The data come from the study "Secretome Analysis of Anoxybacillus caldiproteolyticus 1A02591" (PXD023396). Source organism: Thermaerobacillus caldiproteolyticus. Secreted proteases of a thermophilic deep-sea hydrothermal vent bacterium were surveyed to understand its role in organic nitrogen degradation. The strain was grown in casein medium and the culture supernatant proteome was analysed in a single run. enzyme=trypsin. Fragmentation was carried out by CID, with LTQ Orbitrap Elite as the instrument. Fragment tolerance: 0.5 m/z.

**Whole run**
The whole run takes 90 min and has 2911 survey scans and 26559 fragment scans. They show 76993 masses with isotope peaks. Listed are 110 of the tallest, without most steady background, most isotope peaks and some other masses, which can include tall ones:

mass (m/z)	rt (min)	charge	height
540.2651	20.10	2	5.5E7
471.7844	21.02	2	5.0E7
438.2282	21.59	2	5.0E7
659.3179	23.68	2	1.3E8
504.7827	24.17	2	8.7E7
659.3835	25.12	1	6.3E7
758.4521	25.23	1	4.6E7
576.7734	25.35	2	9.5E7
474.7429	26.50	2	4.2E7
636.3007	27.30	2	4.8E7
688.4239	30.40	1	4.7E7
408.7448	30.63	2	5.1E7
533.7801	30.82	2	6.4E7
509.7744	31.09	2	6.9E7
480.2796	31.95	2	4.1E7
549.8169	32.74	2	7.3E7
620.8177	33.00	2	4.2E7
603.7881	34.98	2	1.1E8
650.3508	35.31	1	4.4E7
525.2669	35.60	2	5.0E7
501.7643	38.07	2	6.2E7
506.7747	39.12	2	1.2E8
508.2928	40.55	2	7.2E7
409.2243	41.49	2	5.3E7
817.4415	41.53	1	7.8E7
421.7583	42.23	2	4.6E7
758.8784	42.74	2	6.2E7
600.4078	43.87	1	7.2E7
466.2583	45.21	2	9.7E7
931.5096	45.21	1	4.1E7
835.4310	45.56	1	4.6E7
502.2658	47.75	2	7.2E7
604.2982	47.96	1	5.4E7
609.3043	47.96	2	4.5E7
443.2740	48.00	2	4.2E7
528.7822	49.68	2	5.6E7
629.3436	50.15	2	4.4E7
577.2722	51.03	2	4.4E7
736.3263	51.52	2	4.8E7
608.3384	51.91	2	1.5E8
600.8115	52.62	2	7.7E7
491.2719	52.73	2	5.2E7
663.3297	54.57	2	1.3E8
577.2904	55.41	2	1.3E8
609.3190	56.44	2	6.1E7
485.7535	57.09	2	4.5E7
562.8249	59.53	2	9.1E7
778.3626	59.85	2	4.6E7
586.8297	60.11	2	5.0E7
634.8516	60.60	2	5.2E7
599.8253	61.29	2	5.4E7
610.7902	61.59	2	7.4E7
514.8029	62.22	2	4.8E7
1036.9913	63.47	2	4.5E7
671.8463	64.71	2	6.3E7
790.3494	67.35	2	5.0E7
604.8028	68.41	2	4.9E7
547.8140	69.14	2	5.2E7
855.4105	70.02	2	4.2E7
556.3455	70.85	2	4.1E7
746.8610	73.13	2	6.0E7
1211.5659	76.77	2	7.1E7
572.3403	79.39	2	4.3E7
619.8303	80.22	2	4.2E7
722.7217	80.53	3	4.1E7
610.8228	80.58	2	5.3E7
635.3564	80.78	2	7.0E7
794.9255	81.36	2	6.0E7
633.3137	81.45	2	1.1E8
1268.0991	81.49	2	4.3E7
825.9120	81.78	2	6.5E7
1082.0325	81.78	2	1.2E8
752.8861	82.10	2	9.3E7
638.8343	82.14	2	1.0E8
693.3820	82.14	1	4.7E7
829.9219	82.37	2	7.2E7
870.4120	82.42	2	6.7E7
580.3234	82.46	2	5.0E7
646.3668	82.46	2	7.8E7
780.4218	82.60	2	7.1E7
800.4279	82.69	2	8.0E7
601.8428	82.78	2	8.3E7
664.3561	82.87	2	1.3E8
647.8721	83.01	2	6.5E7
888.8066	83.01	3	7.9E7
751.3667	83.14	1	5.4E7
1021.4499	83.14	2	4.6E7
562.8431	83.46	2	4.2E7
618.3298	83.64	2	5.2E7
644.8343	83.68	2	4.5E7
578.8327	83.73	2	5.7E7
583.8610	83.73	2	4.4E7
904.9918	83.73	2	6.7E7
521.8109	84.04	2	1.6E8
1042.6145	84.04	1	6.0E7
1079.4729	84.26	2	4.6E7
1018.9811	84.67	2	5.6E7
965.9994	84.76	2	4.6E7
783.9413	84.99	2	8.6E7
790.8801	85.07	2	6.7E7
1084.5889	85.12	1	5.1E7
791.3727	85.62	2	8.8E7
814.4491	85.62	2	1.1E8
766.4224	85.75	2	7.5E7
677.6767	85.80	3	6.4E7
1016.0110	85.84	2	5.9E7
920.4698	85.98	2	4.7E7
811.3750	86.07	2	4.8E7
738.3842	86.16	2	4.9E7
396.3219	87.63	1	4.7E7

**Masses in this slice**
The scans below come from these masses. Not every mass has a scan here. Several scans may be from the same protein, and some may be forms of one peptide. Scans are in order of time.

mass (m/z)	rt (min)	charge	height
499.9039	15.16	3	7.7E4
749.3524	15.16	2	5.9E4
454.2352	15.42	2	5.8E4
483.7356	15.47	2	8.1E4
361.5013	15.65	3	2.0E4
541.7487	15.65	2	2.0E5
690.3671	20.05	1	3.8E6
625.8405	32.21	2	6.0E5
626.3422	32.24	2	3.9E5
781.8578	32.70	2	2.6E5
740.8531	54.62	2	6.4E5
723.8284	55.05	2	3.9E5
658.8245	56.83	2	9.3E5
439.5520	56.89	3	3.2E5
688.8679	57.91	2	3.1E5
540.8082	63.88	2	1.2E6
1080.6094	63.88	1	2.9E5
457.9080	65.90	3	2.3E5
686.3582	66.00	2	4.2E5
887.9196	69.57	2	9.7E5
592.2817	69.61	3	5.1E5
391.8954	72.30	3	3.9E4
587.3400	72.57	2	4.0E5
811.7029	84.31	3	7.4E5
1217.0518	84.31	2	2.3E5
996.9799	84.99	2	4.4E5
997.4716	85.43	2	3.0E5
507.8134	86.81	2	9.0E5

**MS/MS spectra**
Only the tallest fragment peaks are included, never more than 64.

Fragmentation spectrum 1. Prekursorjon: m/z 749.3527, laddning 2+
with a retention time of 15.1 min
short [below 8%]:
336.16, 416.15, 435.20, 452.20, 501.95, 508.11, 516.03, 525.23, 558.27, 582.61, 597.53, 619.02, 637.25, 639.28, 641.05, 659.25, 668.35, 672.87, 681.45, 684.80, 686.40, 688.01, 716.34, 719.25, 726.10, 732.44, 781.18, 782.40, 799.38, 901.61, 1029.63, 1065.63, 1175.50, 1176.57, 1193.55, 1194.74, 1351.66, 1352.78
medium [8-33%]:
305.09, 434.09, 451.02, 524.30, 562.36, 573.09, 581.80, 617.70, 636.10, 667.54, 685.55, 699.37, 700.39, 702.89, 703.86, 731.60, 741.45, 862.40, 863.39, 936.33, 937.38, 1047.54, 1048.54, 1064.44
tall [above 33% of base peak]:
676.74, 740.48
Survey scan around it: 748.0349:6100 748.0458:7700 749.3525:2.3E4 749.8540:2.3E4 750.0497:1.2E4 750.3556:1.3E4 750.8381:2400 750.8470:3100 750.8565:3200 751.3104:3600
Peptide matches:
* YGDDGKYHKESAK | 0.99
Matched peaks:
- 305.09: y3
- 434.09: y4
- 562.36: y5
- 699.37: y6
- 862.40: y7
- 1047.54: y9
- 524.30: y9(2+)
- 581.80: y10(2+)
- 639.28: y11(2+)
- 336.16: b3
- 451.02: b4
- 508.11: b5
- 636.10: b6
- 799.38: b7
- 936.33: b8
- 1064.44: b9
- 1193.55: b10
- 1351.66: b12
- 676.74: b12(2+)
- 416.15: y4-18
- 681.45: y6-18
- 1029.63: y9-18
- 781.18: b7-18
- 1175.50: b10-18
- 740.48: p-18(2+)
- 452.20: b4 13C
- 637.25: b6 13C
- 700.39: y6 13C
- 863.39: y7 13C
- 1048.54: y9 13C
- 1065.63: b9 13C
- 1194.74: b10 13C
- 1352.78: b12 13C

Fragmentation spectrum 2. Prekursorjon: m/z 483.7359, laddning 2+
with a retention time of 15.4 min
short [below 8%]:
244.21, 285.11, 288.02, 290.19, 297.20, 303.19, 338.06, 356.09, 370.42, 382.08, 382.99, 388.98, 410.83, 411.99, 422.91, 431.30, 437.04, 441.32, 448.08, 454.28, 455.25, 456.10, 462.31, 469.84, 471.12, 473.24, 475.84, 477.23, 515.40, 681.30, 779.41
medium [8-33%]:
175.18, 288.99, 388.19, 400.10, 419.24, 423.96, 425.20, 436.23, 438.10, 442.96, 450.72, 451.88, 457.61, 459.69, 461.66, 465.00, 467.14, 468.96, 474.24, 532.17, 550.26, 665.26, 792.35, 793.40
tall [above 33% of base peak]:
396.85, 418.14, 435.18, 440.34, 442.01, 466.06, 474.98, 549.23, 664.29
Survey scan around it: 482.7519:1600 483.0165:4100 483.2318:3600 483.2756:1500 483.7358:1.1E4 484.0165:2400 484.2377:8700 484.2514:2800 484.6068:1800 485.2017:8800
Peptide matches:
* SSKDNPYR | 0.99
Matched peaks:
- 338.06: y2
- 435.18: y3
- 549.23: y4
- 664.29: y5
- 440.34: y7(2+)
- 303.19: b3
- 418.14: b4
- 532.17: b5
- 285.11: b3-18
- 400.10: b4-18
- 175.18: y1 or b2
- 396.85: y6(2+) or b7(2+)
- 792.35: y6 or b7
- 474.98: p-18(2+)
- 419.24: b4 13C
- 436.23: y3 13C
- 550.26: y4 13C
- 665.26: y5 13C

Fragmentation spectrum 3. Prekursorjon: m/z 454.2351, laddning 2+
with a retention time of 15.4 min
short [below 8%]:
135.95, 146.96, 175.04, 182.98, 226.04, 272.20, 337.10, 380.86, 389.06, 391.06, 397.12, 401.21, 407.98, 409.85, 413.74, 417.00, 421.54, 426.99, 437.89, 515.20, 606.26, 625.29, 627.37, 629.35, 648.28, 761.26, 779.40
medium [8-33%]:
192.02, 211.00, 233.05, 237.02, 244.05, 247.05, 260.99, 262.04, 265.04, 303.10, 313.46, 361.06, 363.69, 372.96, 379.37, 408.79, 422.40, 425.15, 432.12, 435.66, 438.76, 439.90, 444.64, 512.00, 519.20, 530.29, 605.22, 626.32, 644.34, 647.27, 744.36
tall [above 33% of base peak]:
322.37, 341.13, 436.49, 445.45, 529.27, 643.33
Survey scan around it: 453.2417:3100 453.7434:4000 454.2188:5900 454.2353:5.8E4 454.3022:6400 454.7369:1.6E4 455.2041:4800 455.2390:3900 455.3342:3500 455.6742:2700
Peptide matches:
* YTNPERK | 0.99
Matched peaks:
- 146.96: y1
- 303.10: y2
- 432.12: y3
- 529.27: y4
- 643.33: y5
- 322.37: y5(2+)
- 744.36: y6
- 265.04: b2
- 605.22: b5
- 761.26: b6
- 625.29: y5-18
- 626.32: y5-17
- 247.05: b2-18
- 361.06: b3-18
- 237.02: a2
- 445.45: p-18(2+)
- 530.29: y4 13C
- 606.26: b5 13C
- 627.37: y5-17 13C
- 644.34: y5 13C

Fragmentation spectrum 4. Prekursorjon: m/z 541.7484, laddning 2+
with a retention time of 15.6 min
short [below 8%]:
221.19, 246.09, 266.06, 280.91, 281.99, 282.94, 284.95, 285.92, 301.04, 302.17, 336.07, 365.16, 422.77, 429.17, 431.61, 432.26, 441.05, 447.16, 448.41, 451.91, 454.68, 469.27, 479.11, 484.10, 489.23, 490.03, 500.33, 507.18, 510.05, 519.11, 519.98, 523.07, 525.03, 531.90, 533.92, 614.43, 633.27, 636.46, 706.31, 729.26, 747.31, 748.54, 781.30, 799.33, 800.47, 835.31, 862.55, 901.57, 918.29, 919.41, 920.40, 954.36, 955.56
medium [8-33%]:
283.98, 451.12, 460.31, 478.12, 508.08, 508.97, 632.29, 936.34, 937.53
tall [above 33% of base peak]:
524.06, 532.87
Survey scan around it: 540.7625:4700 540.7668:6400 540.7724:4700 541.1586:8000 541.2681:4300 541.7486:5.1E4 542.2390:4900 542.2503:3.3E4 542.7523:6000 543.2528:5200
Relative to scan 1, the neutral mass is about 415.21 Da lighter. Shared peaks include that scan's b3, b4, b5, b7 and b8. Shifted by that mass, divided by the ion's charge: that scan's y6 to 283.98 (y2 here), y7 to 447.16 (y3 here), y9 to 632.29 (y5 here), y11(2+) to 431.61 (y7(2+) here).
Peptide matches:
* YGDDGKYHK | 0.99
Matched peaks:
- 283.98: y2
- 447.16: y3
- 632.29: y5
- 747.31: y6
- 431.61: y7(2+)
- 919.41: y8
- 460.31: y8(2+)
- 336.07: b3
- 451.12: b4
- 508.08: b5
- 799.33: b7
- 936.34: b8
- 729.26: y6-18
- 781.30: b7-18
- 532.87: p-18(2+)
- 633.27: y5 13C
- 800.47: b7 13C
- 920.40: y8 13C
- 937.53: b8 13C

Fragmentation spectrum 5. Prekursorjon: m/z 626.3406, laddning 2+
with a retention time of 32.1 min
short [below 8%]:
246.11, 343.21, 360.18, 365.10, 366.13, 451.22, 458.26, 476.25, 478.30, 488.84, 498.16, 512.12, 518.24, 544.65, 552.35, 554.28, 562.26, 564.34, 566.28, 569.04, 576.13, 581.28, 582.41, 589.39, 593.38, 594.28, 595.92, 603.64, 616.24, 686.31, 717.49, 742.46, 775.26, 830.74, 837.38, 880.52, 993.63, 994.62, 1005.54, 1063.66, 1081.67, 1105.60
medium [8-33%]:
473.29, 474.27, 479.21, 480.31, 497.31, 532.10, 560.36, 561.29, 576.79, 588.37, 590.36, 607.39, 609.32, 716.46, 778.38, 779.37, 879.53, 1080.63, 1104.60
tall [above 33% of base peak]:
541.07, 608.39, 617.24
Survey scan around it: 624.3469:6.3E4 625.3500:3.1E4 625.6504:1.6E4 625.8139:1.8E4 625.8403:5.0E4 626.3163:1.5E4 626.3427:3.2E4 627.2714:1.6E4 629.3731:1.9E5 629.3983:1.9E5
Peptide matches:
* VASNYKDINVK as its M+1 isotope | 0.99
Matched peaks:
- 246.11: y2
- 360.18: y3
- 473.29: y4
- 588.37: y5
- 716.46: y6
- 879.53: y7
- 993.63: y8
- 497.31: y8(2+)
- 1080.63: y9
- 541.07: y9(2+)
- 576.79: y10(2+)
- 778.38: b7
- 1005.54: b9
- 1104.60: b10
- 343.21: y3-17
- 1063.66: y9-17
- 518.24: b5-17
- 617.24: p-18(2+)
- 474.27: y4 13C
- 717.49: y6 13C
- 779.37: b7 13C
- 880.52: y7 13C
- 1081.67: y9 13C
- 1105.60: b10 13C

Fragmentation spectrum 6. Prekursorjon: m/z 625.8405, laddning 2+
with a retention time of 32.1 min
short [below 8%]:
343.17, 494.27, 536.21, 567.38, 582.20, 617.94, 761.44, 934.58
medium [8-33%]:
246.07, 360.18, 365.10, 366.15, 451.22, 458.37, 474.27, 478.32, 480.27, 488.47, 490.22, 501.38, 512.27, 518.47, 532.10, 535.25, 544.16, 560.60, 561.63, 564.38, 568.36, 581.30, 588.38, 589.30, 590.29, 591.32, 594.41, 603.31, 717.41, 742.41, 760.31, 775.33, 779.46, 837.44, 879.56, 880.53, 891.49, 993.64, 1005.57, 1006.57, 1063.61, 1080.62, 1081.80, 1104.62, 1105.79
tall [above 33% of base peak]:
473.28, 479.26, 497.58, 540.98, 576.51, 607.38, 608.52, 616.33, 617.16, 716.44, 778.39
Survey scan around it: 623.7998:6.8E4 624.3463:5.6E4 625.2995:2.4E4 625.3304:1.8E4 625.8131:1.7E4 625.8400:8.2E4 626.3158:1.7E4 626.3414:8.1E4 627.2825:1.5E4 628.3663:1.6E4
Peptide matches:
* VASNYKDINVK | 0.99
Matched peaks:
- 360.18: y3
- 473.28: y4
- 588.38: y5
- 716.44: y6
- 879.56: y7
- 993.64: y8
- 497.58: y8(2+)
- 1080.62: y9
- 540.98: y9(2+)
- 576.51: y10(2+)
- 535.25: b5
- 778.39: b7
- 891.49: b8
- 1005.57: b9
- 1104.62: b10
- 343.17: y3-17
- 1063.61: y9-17
- 567.38: y10-18(2+)
- 760.31: b7-18
- 494.27: b9-18(2+)
- 617.16: p-18(2+)
- 474.27: y4 13C
- 589.30: y5 13C
- 717.41: y6 13C
- 779.46: b7 13C
- 880.53: y7 13C
- 1006.57: b9 13C
- 1081.80: y9 13C
- 1105.79: b10 13C

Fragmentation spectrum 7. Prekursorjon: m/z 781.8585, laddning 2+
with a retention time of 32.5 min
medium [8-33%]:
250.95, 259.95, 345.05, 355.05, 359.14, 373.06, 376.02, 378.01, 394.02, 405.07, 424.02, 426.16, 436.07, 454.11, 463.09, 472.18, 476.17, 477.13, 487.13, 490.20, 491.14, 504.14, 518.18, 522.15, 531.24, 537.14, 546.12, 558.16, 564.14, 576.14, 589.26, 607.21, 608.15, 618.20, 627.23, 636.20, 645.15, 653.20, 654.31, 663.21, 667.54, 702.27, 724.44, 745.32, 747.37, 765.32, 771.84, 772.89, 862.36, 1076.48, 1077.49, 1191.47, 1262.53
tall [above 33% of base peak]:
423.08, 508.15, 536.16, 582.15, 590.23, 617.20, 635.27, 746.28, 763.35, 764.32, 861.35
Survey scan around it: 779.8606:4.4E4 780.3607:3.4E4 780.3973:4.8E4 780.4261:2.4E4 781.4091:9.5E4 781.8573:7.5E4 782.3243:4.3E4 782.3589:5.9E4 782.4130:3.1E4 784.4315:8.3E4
Peptide matches:
* DGKADGSAPTNWESK | 0.95
Matched peaks:
- 663.21: y5
- 861.35: y7
- 1076.48: y10
- 1191.47: y11
- 1262.53: y12
- 724.44: y14(2+)
- 487.13: b5
- 702.27: b8
- 345.05: y3-18
- 531.24: y4-18
- 355.05: b4-17
- 772.89: p-18(2+)
- 862.36: y7 13C
- 1077.49: y10 13C

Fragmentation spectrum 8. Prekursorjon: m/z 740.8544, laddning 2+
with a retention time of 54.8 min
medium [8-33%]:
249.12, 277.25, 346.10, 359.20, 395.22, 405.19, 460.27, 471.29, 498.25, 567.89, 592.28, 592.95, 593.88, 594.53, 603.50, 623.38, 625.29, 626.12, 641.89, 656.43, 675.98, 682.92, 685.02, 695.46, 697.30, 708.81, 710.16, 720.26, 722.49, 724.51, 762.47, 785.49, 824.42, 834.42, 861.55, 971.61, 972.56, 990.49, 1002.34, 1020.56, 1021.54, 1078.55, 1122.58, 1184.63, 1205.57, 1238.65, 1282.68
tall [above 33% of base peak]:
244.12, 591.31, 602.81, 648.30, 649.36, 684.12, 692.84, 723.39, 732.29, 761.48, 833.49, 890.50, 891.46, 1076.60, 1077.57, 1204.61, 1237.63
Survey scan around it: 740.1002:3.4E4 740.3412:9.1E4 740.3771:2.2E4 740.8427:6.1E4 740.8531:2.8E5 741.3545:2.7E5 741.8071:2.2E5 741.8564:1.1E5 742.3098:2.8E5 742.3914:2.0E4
Peptide matches:
* IYQGEEIGMTDPK | 0.99
Matched peaks:
- 244.12: y2
- 359.20: y3
- 460.27: y4
- 648.30: y6
- 761.48: y7
- 890.50: y8
- 1076.60: y10
- 1204.61: y11
- 602.81: y11(2+)
- 277.25: b2
- 405.19: b3
- 720.26: b6
- 833.49: b7
- 1021.54: b9
- 1122.58: b10
- 1237.63: b11
- 249.12: a2
- 591.31: y5 or b5
- 732.29: p-18(2+)
- 649.36: y6 13C
- 762.47: y7 13C
- 834.42: b7 13C
- 1077.57: y10 13C
- 1205.57: y11 13C
- 1238.65: b11 13C

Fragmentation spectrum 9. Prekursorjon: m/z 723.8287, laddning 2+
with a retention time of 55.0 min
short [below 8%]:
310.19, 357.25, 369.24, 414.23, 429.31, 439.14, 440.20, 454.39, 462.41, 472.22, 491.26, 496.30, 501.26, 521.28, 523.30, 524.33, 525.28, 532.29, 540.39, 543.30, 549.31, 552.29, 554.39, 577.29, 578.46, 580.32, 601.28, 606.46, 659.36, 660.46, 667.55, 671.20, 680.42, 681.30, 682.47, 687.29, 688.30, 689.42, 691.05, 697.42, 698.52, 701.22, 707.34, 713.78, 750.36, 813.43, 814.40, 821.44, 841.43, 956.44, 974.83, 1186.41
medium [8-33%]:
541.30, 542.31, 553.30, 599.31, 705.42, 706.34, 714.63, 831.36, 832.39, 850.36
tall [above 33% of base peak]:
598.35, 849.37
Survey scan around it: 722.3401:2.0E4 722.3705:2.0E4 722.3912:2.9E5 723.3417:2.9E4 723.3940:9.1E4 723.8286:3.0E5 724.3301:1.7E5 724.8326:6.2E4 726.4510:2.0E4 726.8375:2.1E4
Peptide matches:
* FLDDDGSVPPGDGR | 0.90
Matched peaks:
- 501.26: y5
- 598.35: y6
- 697.42: y7
- 841.43: y9
- 956.44: y10
- 491.26: b4
- 750.36: b7
- 849.37: b8
- 580.32: y6-18
- 680.42: y7-17
- 831.36: b8-18
- 714.63: p-18(2+)
- 599.31: y6 13C
- 698.52: y7 13C
- 832.39: b8-18 13C
- 850.36: b8 13C

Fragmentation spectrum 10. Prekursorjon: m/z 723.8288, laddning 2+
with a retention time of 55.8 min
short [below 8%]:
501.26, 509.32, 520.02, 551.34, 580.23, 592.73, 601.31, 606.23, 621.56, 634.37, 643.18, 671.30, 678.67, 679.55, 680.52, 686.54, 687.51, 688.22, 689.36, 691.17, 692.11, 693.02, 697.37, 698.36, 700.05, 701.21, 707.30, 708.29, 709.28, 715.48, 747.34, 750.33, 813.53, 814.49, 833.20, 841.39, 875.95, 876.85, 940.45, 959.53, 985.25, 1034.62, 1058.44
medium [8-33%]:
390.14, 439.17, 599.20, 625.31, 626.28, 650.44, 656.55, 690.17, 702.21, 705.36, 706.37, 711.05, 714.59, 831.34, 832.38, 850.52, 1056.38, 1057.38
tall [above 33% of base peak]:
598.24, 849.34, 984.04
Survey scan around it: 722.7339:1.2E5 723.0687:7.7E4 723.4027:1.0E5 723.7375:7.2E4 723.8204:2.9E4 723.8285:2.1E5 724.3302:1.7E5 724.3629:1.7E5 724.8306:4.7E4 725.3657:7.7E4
The same precursor as scan 9. Shared peaks include that scan's b7, b8, y5, y6, y7 and y9.
Peptide matches:
* FLDDDGSVPPGDGR | 0.90
Matched peaks:
- 501.26: y5
- 598.24: y6
- 697.37: y7
- 841.39: y9
- 650.44: y13(2+)
- 606.23: b5
- 750.33: b7
- 849.34: b8
- 831.34: b8-18
- 714.59: p-18(2+)
- 599.20: y6 13C
- 832.38: b8-18 13C
- 850.52: b8 13C

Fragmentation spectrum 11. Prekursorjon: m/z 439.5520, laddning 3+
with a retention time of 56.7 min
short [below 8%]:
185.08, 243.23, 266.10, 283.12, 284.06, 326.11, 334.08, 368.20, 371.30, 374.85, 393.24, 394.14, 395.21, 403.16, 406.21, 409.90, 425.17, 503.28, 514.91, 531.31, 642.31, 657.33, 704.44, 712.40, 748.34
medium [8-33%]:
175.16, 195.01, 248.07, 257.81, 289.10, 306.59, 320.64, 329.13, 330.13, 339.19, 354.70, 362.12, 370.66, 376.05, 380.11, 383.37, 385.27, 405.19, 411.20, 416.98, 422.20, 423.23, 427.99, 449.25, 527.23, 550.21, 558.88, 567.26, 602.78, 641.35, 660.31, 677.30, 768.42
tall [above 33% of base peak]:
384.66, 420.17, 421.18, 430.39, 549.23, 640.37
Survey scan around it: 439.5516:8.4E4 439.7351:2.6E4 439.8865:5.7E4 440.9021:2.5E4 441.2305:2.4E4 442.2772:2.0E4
Peptide matches:
* IHEFLQEMNR | 0.99
Matched peaks:
- 175.16: y1
- 289.10: y2
- 420.17: y3
- 549.23: y4
- 677.30: y5
- 339.19: y5(2+)
- 602.78: y9(2+)
- 380.11: b3
- 527.23: b4
- 640.37: b5
- 320.64: b5(2+)
- 768.42: b6
- 384.66: b6(2+)
- 449.25: b7(2+)
- 514.91: b8(2+)
- 403.16: y3-17
- 362.12: b3-18
- 550.21: y4 13C
- 641.35: b5 13C

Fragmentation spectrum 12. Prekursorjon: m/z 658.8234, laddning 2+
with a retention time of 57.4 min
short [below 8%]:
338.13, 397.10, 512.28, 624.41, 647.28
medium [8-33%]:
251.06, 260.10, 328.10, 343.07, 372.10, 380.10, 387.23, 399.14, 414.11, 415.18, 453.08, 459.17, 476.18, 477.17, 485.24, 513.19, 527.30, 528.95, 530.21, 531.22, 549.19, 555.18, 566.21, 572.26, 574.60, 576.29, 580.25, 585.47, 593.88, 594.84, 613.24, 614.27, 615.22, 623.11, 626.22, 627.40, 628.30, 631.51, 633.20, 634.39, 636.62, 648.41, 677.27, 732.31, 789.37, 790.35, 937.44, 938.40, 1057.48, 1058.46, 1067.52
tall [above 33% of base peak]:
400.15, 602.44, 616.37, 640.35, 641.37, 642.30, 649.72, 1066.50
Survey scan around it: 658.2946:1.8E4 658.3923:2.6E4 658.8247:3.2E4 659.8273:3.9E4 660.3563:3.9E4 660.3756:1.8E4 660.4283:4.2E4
The same neutral mass as scan 11, at another charge. Recurring here: scan 11's b3, b4, b5, y4, y5 and y9(2+).
Peptide matches:
* IHEFLQEMNR | 0.99
Matched peaks:
- 549.19: y4
- 677.27: y5
- 790.35: y6
- 937.44: y7
- 1066.50: y8
- 602.44: y9(2+)
- 251.06: b2
- 380.10: b3
- 527.30: b4
- 640.35: b5
- 649.72: p-18(2+)
- 938.40: y7 13C
- 1067.52: y8 13C

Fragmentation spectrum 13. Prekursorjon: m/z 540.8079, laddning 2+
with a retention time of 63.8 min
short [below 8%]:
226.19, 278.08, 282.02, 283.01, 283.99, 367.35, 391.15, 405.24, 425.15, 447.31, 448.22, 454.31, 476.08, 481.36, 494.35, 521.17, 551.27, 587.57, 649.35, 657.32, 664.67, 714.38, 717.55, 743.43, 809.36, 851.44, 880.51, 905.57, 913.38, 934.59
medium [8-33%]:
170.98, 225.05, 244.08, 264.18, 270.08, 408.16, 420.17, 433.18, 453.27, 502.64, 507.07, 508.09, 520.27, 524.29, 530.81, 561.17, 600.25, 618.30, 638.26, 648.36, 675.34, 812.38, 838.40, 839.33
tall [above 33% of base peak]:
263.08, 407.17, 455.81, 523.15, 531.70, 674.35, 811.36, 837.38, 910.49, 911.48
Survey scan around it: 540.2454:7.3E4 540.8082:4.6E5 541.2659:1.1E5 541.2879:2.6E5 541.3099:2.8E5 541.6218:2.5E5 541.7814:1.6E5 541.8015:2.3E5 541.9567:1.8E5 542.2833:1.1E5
Peptide matches:
* AVVYQIYPK | 0.99
Matched peaks:
- 244.08: y2
- 407.17: y3
- 520.27: y4
- 648.36: y5
- 811.36: y6
- 910.49: y7
- 455.81: y7(2+)
- 170.98: b2
- 270.08: b3
- 433.18: b4
- 561.17: b5
- 674.35: b6
- 837.38: b7
- 657.32: b6-17
- 405.24: a4
- 809.36: a7
- 531.70: p-18(2+)
- 408.16: y3 13C
- 521.17: y4 13C
- 649.35: y5 13C
- 675.34: b6 13C
- 812.38: y6 13C
- 838.40: b7 13C
- 911.48: y7 13C

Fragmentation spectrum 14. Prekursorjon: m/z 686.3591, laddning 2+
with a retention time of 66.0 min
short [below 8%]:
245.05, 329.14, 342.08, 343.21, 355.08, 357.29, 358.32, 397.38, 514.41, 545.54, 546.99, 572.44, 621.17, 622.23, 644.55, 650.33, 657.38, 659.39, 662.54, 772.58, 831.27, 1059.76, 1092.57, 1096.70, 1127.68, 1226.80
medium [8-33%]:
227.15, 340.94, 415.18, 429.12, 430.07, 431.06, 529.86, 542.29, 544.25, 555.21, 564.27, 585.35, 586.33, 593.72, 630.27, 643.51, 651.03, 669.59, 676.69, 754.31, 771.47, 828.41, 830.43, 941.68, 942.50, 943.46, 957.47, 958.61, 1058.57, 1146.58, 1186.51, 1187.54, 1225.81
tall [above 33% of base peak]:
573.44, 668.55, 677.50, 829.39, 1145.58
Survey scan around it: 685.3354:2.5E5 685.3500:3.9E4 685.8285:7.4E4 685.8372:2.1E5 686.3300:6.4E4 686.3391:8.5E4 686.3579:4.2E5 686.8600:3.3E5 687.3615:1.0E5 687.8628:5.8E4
Peptide matches:
* ILSTWQVEMHK | 0.99
Matched peaks:
- 544.25: y4
- 771.47: y6
- 957.47: y7
- 1058.57: y8
- 529.86: y8(2+)
- 1145.58: y9
- 573.44: y9(2+)
- 630.27: y10(2+)
- 227.15: b2
- 828.41: b7
- 754.31: y6-17
- 1127.68: y9-18
- 564.27: y9-18(2+)
- 415.18: y3 or b4
- 677.50: p-18(2+)
- 772.58: y6 13C
- 958.61: y7 13C
- 1059.76: y8 13C
- 1146.58: y9 13C

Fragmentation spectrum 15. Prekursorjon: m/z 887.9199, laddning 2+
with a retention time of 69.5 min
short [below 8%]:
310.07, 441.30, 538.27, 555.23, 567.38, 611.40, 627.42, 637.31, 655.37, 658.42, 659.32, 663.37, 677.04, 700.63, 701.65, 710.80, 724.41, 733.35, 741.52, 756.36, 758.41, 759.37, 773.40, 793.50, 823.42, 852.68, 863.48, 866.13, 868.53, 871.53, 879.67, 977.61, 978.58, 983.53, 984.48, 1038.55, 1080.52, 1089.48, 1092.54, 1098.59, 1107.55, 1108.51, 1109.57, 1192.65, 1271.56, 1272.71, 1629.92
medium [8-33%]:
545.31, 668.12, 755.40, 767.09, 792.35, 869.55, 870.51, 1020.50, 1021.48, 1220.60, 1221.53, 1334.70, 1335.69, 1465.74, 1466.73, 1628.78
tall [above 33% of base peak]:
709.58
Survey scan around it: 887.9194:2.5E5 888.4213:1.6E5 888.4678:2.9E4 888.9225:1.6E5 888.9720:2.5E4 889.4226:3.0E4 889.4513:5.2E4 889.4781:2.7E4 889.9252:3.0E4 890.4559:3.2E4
Peptide matches:
* IEDYRDVESLNMYK | 0.99
Matched peaks:
- 310.07: y2
- 441.30: y3
- 555.23: y4
- 755.40: y6
- 983.53: y8
- 1098.59: y9
- 709.58: y11(2+)
- 767.09: y12(2+)
- 792.35: b6
- 1020.50: b8
- 1107.55: b9
- 1220.60: b10
- 1334.70: b11
- 668.12: b11(2+)
- 1465.74: b12
- 1628.78: b13
- 538.27: y4-17
- 1080.52: y9-18
- 659.32: b5-18
- 1089.48: b9-18
- 545.31: b9-18(2+)
- 863.48: a7
- 1192.65: a10
- 756.36: y6 13C
- 793.50: b6 13C
- 984.48: y8 13C
- 1021.48: b8 13C
- 1221.53: b10 13C
- 1335.69: b11 13C
- 1466.73: b12 13C
- 1629.92: b13 13C

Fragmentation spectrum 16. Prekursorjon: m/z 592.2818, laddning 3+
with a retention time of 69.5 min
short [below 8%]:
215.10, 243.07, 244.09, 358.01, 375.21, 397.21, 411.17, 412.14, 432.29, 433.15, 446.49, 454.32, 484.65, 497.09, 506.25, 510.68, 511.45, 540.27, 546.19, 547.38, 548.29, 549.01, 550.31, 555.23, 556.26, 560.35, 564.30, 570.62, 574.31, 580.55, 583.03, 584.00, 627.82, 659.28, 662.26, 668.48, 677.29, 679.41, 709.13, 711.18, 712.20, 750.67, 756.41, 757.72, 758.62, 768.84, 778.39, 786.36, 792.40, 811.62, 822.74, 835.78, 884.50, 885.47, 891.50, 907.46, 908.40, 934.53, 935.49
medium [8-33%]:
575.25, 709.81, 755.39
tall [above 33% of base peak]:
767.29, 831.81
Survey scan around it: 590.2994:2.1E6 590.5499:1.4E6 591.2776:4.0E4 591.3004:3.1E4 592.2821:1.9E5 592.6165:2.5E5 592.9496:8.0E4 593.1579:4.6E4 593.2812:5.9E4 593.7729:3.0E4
The same neutral mass as scan 15, at another charge and at about the same time. The peaks in common include scan 15's b6, y4, y6, y11(2+) and y12(2+).
Peptide matches:
* IEDYRDVESLNMYK | 0.99
Matched peaks:
- 555.23: y4
- 755.39: y6
- 884.50: y7
- 709.81: y11(2+)
- 767.29: y12(2+)
- 831.81: y13(2+)
- 243.07: b2
- 792.40: b6
- 891.50: b7
- 215.10: a2
- 556.26: y4 13C
- 756.41: y6 13C
- 885.47: y7 13C

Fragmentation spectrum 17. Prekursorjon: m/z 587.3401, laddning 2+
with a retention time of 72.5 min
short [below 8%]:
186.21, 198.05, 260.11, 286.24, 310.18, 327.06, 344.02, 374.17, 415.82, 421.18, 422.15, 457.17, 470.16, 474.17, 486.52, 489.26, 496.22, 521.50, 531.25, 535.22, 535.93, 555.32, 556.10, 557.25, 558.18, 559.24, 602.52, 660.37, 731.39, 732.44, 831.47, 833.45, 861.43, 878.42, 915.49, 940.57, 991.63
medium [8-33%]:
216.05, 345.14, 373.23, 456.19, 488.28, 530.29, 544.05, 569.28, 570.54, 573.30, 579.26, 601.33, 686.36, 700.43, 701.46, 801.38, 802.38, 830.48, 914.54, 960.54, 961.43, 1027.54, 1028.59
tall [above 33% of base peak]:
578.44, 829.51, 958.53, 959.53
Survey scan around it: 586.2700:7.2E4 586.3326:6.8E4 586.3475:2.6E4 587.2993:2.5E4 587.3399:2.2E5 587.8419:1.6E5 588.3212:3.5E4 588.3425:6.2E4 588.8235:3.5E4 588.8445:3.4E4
Peptide matches:
* SKEEVLDILK | 0.99
Matched peaks:
- 260.11: y2
- 373.23: y3
- 488.28: y4
- 601.33: y5
- 700.43: y6
- 829.51: y7
- 958.53: y8
- 544.05: y9(2+)
- 216.05: b2
- 345.14: b3
- 474.17: b4
- 573.30: b5
- 686.36: b6
- 801.38: b7
- 914.54: b8
- 1027.54: b9
- 940.57: y8-18
- 198.05: b2-18
- 327.06: b3-18
- 456.19: b4-18
- 555.32: b5-18
- 578.44: p-18(2+)
- 374.17: y3 13C
- 489.26: y4 13C
- 602.52: y5 13C
- 701.46: y6 13C
- 802.38: b7 13C
- 830.48: y7 13C
- 915.49: b8 13C
- 959.53: y8 13C
- 1028.59: b9 13C

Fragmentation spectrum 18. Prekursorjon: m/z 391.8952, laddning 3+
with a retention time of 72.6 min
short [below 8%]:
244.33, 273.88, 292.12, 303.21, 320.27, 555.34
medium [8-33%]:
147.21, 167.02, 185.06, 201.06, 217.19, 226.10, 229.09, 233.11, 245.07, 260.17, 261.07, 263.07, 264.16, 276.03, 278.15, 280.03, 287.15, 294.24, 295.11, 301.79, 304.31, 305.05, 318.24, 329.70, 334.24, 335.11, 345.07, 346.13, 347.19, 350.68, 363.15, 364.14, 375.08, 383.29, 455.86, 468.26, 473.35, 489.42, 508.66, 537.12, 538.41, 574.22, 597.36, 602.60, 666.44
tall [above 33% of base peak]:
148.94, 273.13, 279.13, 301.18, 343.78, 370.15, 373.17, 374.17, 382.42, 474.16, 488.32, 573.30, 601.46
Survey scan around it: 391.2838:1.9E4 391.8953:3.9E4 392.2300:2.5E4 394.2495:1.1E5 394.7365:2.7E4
The same neutral mass as scan 17, in a different charge state and at about the same time. Shared peaks include that scan's b3, b4, b5, y2, y3, y4 and y5.
Peptide matches:
* SKEEVLDILK | 0.99
Matched peaks:
- 147.21: y1
- 260.17: y2
- 373.17: y3
- 488.32: y4
- 601.46: y5
- 301.18: y5(2+)
- 350.68: y6(2+)
- 345.07: b3
- 474.16: b4
- 573.30: b5
- 287.15: b5(2+)
- 343.78: b6(2+)
- 292.12: y5-18(2+)
- 555.34: b5-18
- 489.42: y4 13C
- 574.22: b5 13C
- 602.60: y5 13C

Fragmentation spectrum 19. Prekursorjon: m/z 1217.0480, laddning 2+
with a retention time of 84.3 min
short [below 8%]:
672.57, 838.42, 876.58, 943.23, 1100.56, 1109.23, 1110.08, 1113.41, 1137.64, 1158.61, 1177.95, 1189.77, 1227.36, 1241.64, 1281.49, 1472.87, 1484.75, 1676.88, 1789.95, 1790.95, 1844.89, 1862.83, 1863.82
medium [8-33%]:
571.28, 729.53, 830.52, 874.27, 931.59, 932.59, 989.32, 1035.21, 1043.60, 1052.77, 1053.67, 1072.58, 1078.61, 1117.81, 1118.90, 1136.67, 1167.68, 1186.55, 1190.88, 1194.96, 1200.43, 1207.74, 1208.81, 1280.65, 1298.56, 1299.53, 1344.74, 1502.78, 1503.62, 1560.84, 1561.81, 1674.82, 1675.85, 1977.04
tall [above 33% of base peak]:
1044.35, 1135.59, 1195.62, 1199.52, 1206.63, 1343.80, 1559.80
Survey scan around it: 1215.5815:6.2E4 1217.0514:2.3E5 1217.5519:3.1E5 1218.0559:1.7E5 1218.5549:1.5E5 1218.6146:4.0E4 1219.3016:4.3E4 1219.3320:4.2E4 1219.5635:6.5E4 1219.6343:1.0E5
Peptide matches:
* TPMQWDDSEHAGFTTGTPWIR | 0.99
Matched peaks:
- 571.28: y4
- 729.53: y6
- 830.52: y7
- 931.59: y8
- 1078.61: y9
- 1135.59: y10
- 1206.63: y11
- 1343.80: y12
- 1472.87: y13
- 1559.80: y14
- 1674.82: y15
- 1789.95: y16
- 1052.77: y18(2+)
- 874.27: b7
- 1298.56: b11
- 1502.78: b13
- 1862.83: b17
- 1189.77: y11-17
- 1043.60: y18-18(2+)
- 1109.23: y19-18(2+)
- 1072.58: b9-18
- 1484.75: b13-18
- 1844.89: b17-18
- 1199.52: a10
- 932.59: y8 13C
- 1136.67: y10 13C
- 1207.74: y11 13C
- 1299.53: b11 13C
- 1344.74: y12 13C
- 1503.62: b13 13C
- 1560.84: y14 13C
- 1675.85: y15 13C
- 1790.95: y16 13C
- 1863.82: b17 13C

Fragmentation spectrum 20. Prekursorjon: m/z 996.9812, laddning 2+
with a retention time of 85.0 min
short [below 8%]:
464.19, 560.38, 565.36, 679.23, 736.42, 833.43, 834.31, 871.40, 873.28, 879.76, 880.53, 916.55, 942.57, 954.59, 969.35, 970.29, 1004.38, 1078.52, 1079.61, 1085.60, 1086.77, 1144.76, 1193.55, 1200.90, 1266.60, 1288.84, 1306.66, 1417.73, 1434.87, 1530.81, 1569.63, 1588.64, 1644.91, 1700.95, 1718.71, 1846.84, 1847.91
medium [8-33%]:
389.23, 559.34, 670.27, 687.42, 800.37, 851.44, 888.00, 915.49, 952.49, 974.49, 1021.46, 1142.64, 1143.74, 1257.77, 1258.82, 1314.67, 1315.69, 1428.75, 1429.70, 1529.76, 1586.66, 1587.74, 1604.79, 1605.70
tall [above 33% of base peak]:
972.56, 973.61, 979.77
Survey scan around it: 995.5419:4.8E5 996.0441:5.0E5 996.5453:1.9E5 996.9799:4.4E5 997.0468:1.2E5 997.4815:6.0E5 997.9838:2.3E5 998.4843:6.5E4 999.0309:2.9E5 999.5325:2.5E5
Peptide matches:
* SFNDTNGDGIGDLQGIIEK | 0.99
Matched peaks:
- 389.23: y3
- 559.34: y5
- 687.42: y6
- 800.37: y7
- 915.49: y8
- 972.56: y9
- 1085.60: y10
- 1142.64: y11
- 1257.77: y12
- 1314.67: y13
- 1428.75: y14
- 1529.76: y15
- 1644.91: y16
- 464.19: b4
- 565.36: b5
- 679.23: b6
- 736.42: b7
- 851.44: b8
- 1021.46: b10
- 1078.52: b11
- 1193.55: b12
- 1306.66: b13
- 1604.79: b16
- 1846.84: b18
- 954.59: y9-18
- 833.43: b8-18
- 834.31: b8-17
- 1004.38: b10-17
- 1417.73: b14-17
- 1586.66: b16-18
- 560.38: y5 13C
- 916.55: y8 13C
- 973.61: y9 13C
- 1143.74: y11 13C
- 1315.69: y13 13C
- 1530.81: y15 13C
- 1605.70: b16 13C
- 1847.91: b18 13C

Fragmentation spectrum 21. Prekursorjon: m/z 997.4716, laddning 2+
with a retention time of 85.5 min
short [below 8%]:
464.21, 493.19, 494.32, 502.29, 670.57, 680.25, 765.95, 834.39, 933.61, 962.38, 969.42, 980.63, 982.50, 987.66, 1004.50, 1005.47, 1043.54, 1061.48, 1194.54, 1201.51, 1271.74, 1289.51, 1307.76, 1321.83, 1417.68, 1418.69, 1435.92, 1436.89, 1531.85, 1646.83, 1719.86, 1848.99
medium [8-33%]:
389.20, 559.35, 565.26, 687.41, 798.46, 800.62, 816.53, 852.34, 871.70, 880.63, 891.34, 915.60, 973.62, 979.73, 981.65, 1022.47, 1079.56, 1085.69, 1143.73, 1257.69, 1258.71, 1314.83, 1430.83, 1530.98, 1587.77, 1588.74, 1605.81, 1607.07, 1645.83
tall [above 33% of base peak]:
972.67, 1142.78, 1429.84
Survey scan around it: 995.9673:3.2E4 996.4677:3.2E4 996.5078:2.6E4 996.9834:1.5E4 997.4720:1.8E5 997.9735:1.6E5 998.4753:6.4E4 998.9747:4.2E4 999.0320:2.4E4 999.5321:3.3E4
Compared with scan 20, the neutral mass is about 0.98 Da heavier. The peaks in common include that scan's y6, y7, y8, y9, y10, y11, y12 and y13.
Peptide matches:
* SFNDTN[+0.9840]GDGIGDLQGIIEK | 0.99
Matched peaks:
- 389.20: y3
- 502.29: y4
- 559.35: y5
- 687.41: y6
- 800.62: y7
- 915.60: y8
- 972.67: y9
- 1085.69: y10
- 1142.78: y11
- 1257.69: y12
- 1314.83: y13
- 1429.84: y14
- 1530.98: y15
- 765.95: y15(2+)
- 1645.83: y16
- 880.63: y17(2+)
- 464.21: b4
- 565.26: b5
- 680.25: b6
- 852.34: b8
- 1022.47: b10
- 1079.56: b11
- 1194.54: b12
- 1307.76: b13
- 1605.81: b16
- 670.57: y6-17
- 871.70: y17-18(2+)
- 834.39: b8-18
- 891.34: b9-18
- 1004.50: b10-18
- 1005.47: b10-17
- 1061.48: b11-18
- 1289.51: b13-18
- 1417.68: b14-18
- 1418.69: b14-17
- 1587.77: b16-18
- 973.62: y9 13C
- 1143.73: y11 13C
- 1258.71: y12 13C
- 1430.83: y14 13C
- 1531.85: y15 13C
- 1646.83: y16 13C

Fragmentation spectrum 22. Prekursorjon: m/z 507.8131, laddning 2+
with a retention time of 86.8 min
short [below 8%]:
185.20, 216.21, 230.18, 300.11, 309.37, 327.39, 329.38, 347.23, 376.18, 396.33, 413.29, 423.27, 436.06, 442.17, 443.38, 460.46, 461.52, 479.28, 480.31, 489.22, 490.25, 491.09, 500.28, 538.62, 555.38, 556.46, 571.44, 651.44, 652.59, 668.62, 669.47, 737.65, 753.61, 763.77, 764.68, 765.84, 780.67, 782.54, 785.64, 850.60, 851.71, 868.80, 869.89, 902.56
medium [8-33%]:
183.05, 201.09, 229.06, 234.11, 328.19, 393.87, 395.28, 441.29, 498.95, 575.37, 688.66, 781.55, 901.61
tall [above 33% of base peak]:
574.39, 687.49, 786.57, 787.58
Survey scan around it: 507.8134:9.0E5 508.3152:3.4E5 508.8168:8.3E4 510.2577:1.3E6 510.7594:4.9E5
Peptide matches:
* LDVINLLSK | 0.99
Matched peaks:
- 234.11: y2
- 347.23: y3
- 460.46: y4
- 574.39: y5
- 687.49: y6
- 786.57: y7
- 393.87: y7(2+)
- 901.61: y8
- 229.06: b2
- 328.19: b3
- 441.29: b4
- 555.38: b5
- 781.55: b7
- 423.27: b4-18
- 651.44: b6-17
- 201.09: a2
- 300.11: a3
- 413.29: a4
- 498.95: p-18(2+)
- 442.17: b4 13C
- 461.52: y4 13C
- 575.37: y5 13C
- 652.59: b6-17 13C
- 688.66: y6 13C
- 782.54: b7 13C
- 787.58: y7 13C
- 902.56: y8 13C

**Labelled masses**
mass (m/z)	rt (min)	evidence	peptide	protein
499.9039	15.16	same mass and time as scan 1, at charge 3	YGDDGKYHKESAK	Alpha,alpha-phosphotrehalase (A0A7W0C0L9)
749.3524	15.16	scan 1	YGDDGKYHKESAK	Alpha,alpha-phosphotrehalase (A0A7W0C0L9)
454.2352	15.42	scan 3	YTNPERK	Alpha,alpha-phosphotrehalase (A0A7W0C0L9)
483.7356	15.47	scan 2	SSKDNPYR	Alpha,alpha-phosphotrehalase (A0A7W0C0L9)
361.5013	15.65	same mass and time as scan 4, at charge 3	YGDDGKYHK	Alpha,alpha-phosphotrehalase (A0A7W0C0L9)
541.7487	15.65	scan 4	YGDDGKYHK	Alpha,alpha-phosphotrehalase (A0A7W0C0L9)
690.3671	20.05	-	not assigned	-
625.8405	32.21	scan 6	VASNYKDINVK	Alpha,alpha-phosphotrehalase (A0A7W0C0L9)
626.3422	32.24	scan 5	VASNYKDINVK as its M+1 isotope	Alpha,alpha-phosphotrehalase (A0A7W0C0L9)
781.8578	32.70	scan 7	DGKADGSAPTNWESK	Alpha,alpha-phosphotrehalase (A0A7W0C0L9)
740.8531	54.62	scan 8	IYQGEEIGMTDPK	Alpha,alpha-phosphotrehalase (A0A7W0C0L9)
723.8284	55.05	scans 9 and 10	FLDDDGSVPPGDGR	Alpha,alpha-phosphotrehalase (A0A7W0C0L9)
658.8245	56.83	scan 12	IHEFLQEMNR	Alpha,alpha-phosphotrehalase (A0A7W0C0L9)
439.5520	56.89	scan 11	IHEFLQEMNR	Alpha,alpha-phosphotrehalase (A0A7W0C0L9)
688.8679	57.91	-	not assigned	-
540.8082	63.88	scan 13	AVVYQIYPK	Alpha,alpha-phosphotrehalase (A0A7W0C0L9)
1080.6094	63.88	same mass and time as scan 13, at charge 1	AVVYQIYPK	Alpha,alpha-phosphotrehalase (A0A7W0C0L9)
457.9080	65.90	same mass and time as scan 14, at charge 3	ILSTWQVEMHK	Alpha,alpha-phosphotrehalase (A0A7W0C0L9)
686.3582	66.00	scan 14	ILSTWQVEMHK	Alpha,alpha-phosphotrehalase (A0A7W0C0L9)
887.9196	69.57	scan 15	IEDYRDVESLNMYK	Alpha,alpha-phosphotrehalase (A0A7W0C0L9)
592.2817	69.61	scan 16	IEDYRDVESLNMYK	Alpha,alpha-phosphotrehalase (A0A7W0C0L9)
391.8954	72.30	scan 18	SKEEVLDILK	Alpha,alpha-phosphotrehalase (A0A7W0C0L9)
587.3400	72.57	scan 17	SKEEVLDILK	Alpha,alpha-phosphotrehalase (A0A7W0C0L9)
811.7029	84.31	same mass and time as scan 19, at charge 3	TPMQWDDSEHAGFTTGTPWIR	Alpha,alpha-phosphotrehalase (A0A7W0C0L9)
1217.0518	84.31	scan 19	TPMQWDDSEHAGFTTGTPWIR	Alpha,alpha-phosphotrehalase (A0A7W0C0L9)
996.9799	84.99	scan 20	SFNDTNGDGIGDLQGIIEK	Alpha,alpha-phosphotrehalase (A0A7W0C0L9)
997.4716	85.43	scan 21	SFNDTN[+0.9840]GDGIGDLQGIIEK	Alpha,alpha-phosphotrehalase (A0A7W0C0L9)
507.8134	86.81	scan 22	LDVINLLSK	Alpha,alpha-phosphotrehalase (A0A7W0C0L9)

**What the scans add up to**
- Scans 1, 2, 3, 4, 5, 6, 7, 8, 9, 10, 11, 12, 13, 14, 15, 16, 17, 18, 19, 20, 21 and 22: 16 peptides of Alpha,alpha-phosphotrehalase (HNR31_002610, A0A7W0C0L9, Thermaerobacillus caldiproteolyticus). These scans cover residues 10-37, 117-124, 131-145, 200-208, 212-225, 234-243, 268-274, 308-318, 339-351, 366-378, 382-395, 403-412 and 421-452 of its 563 residues.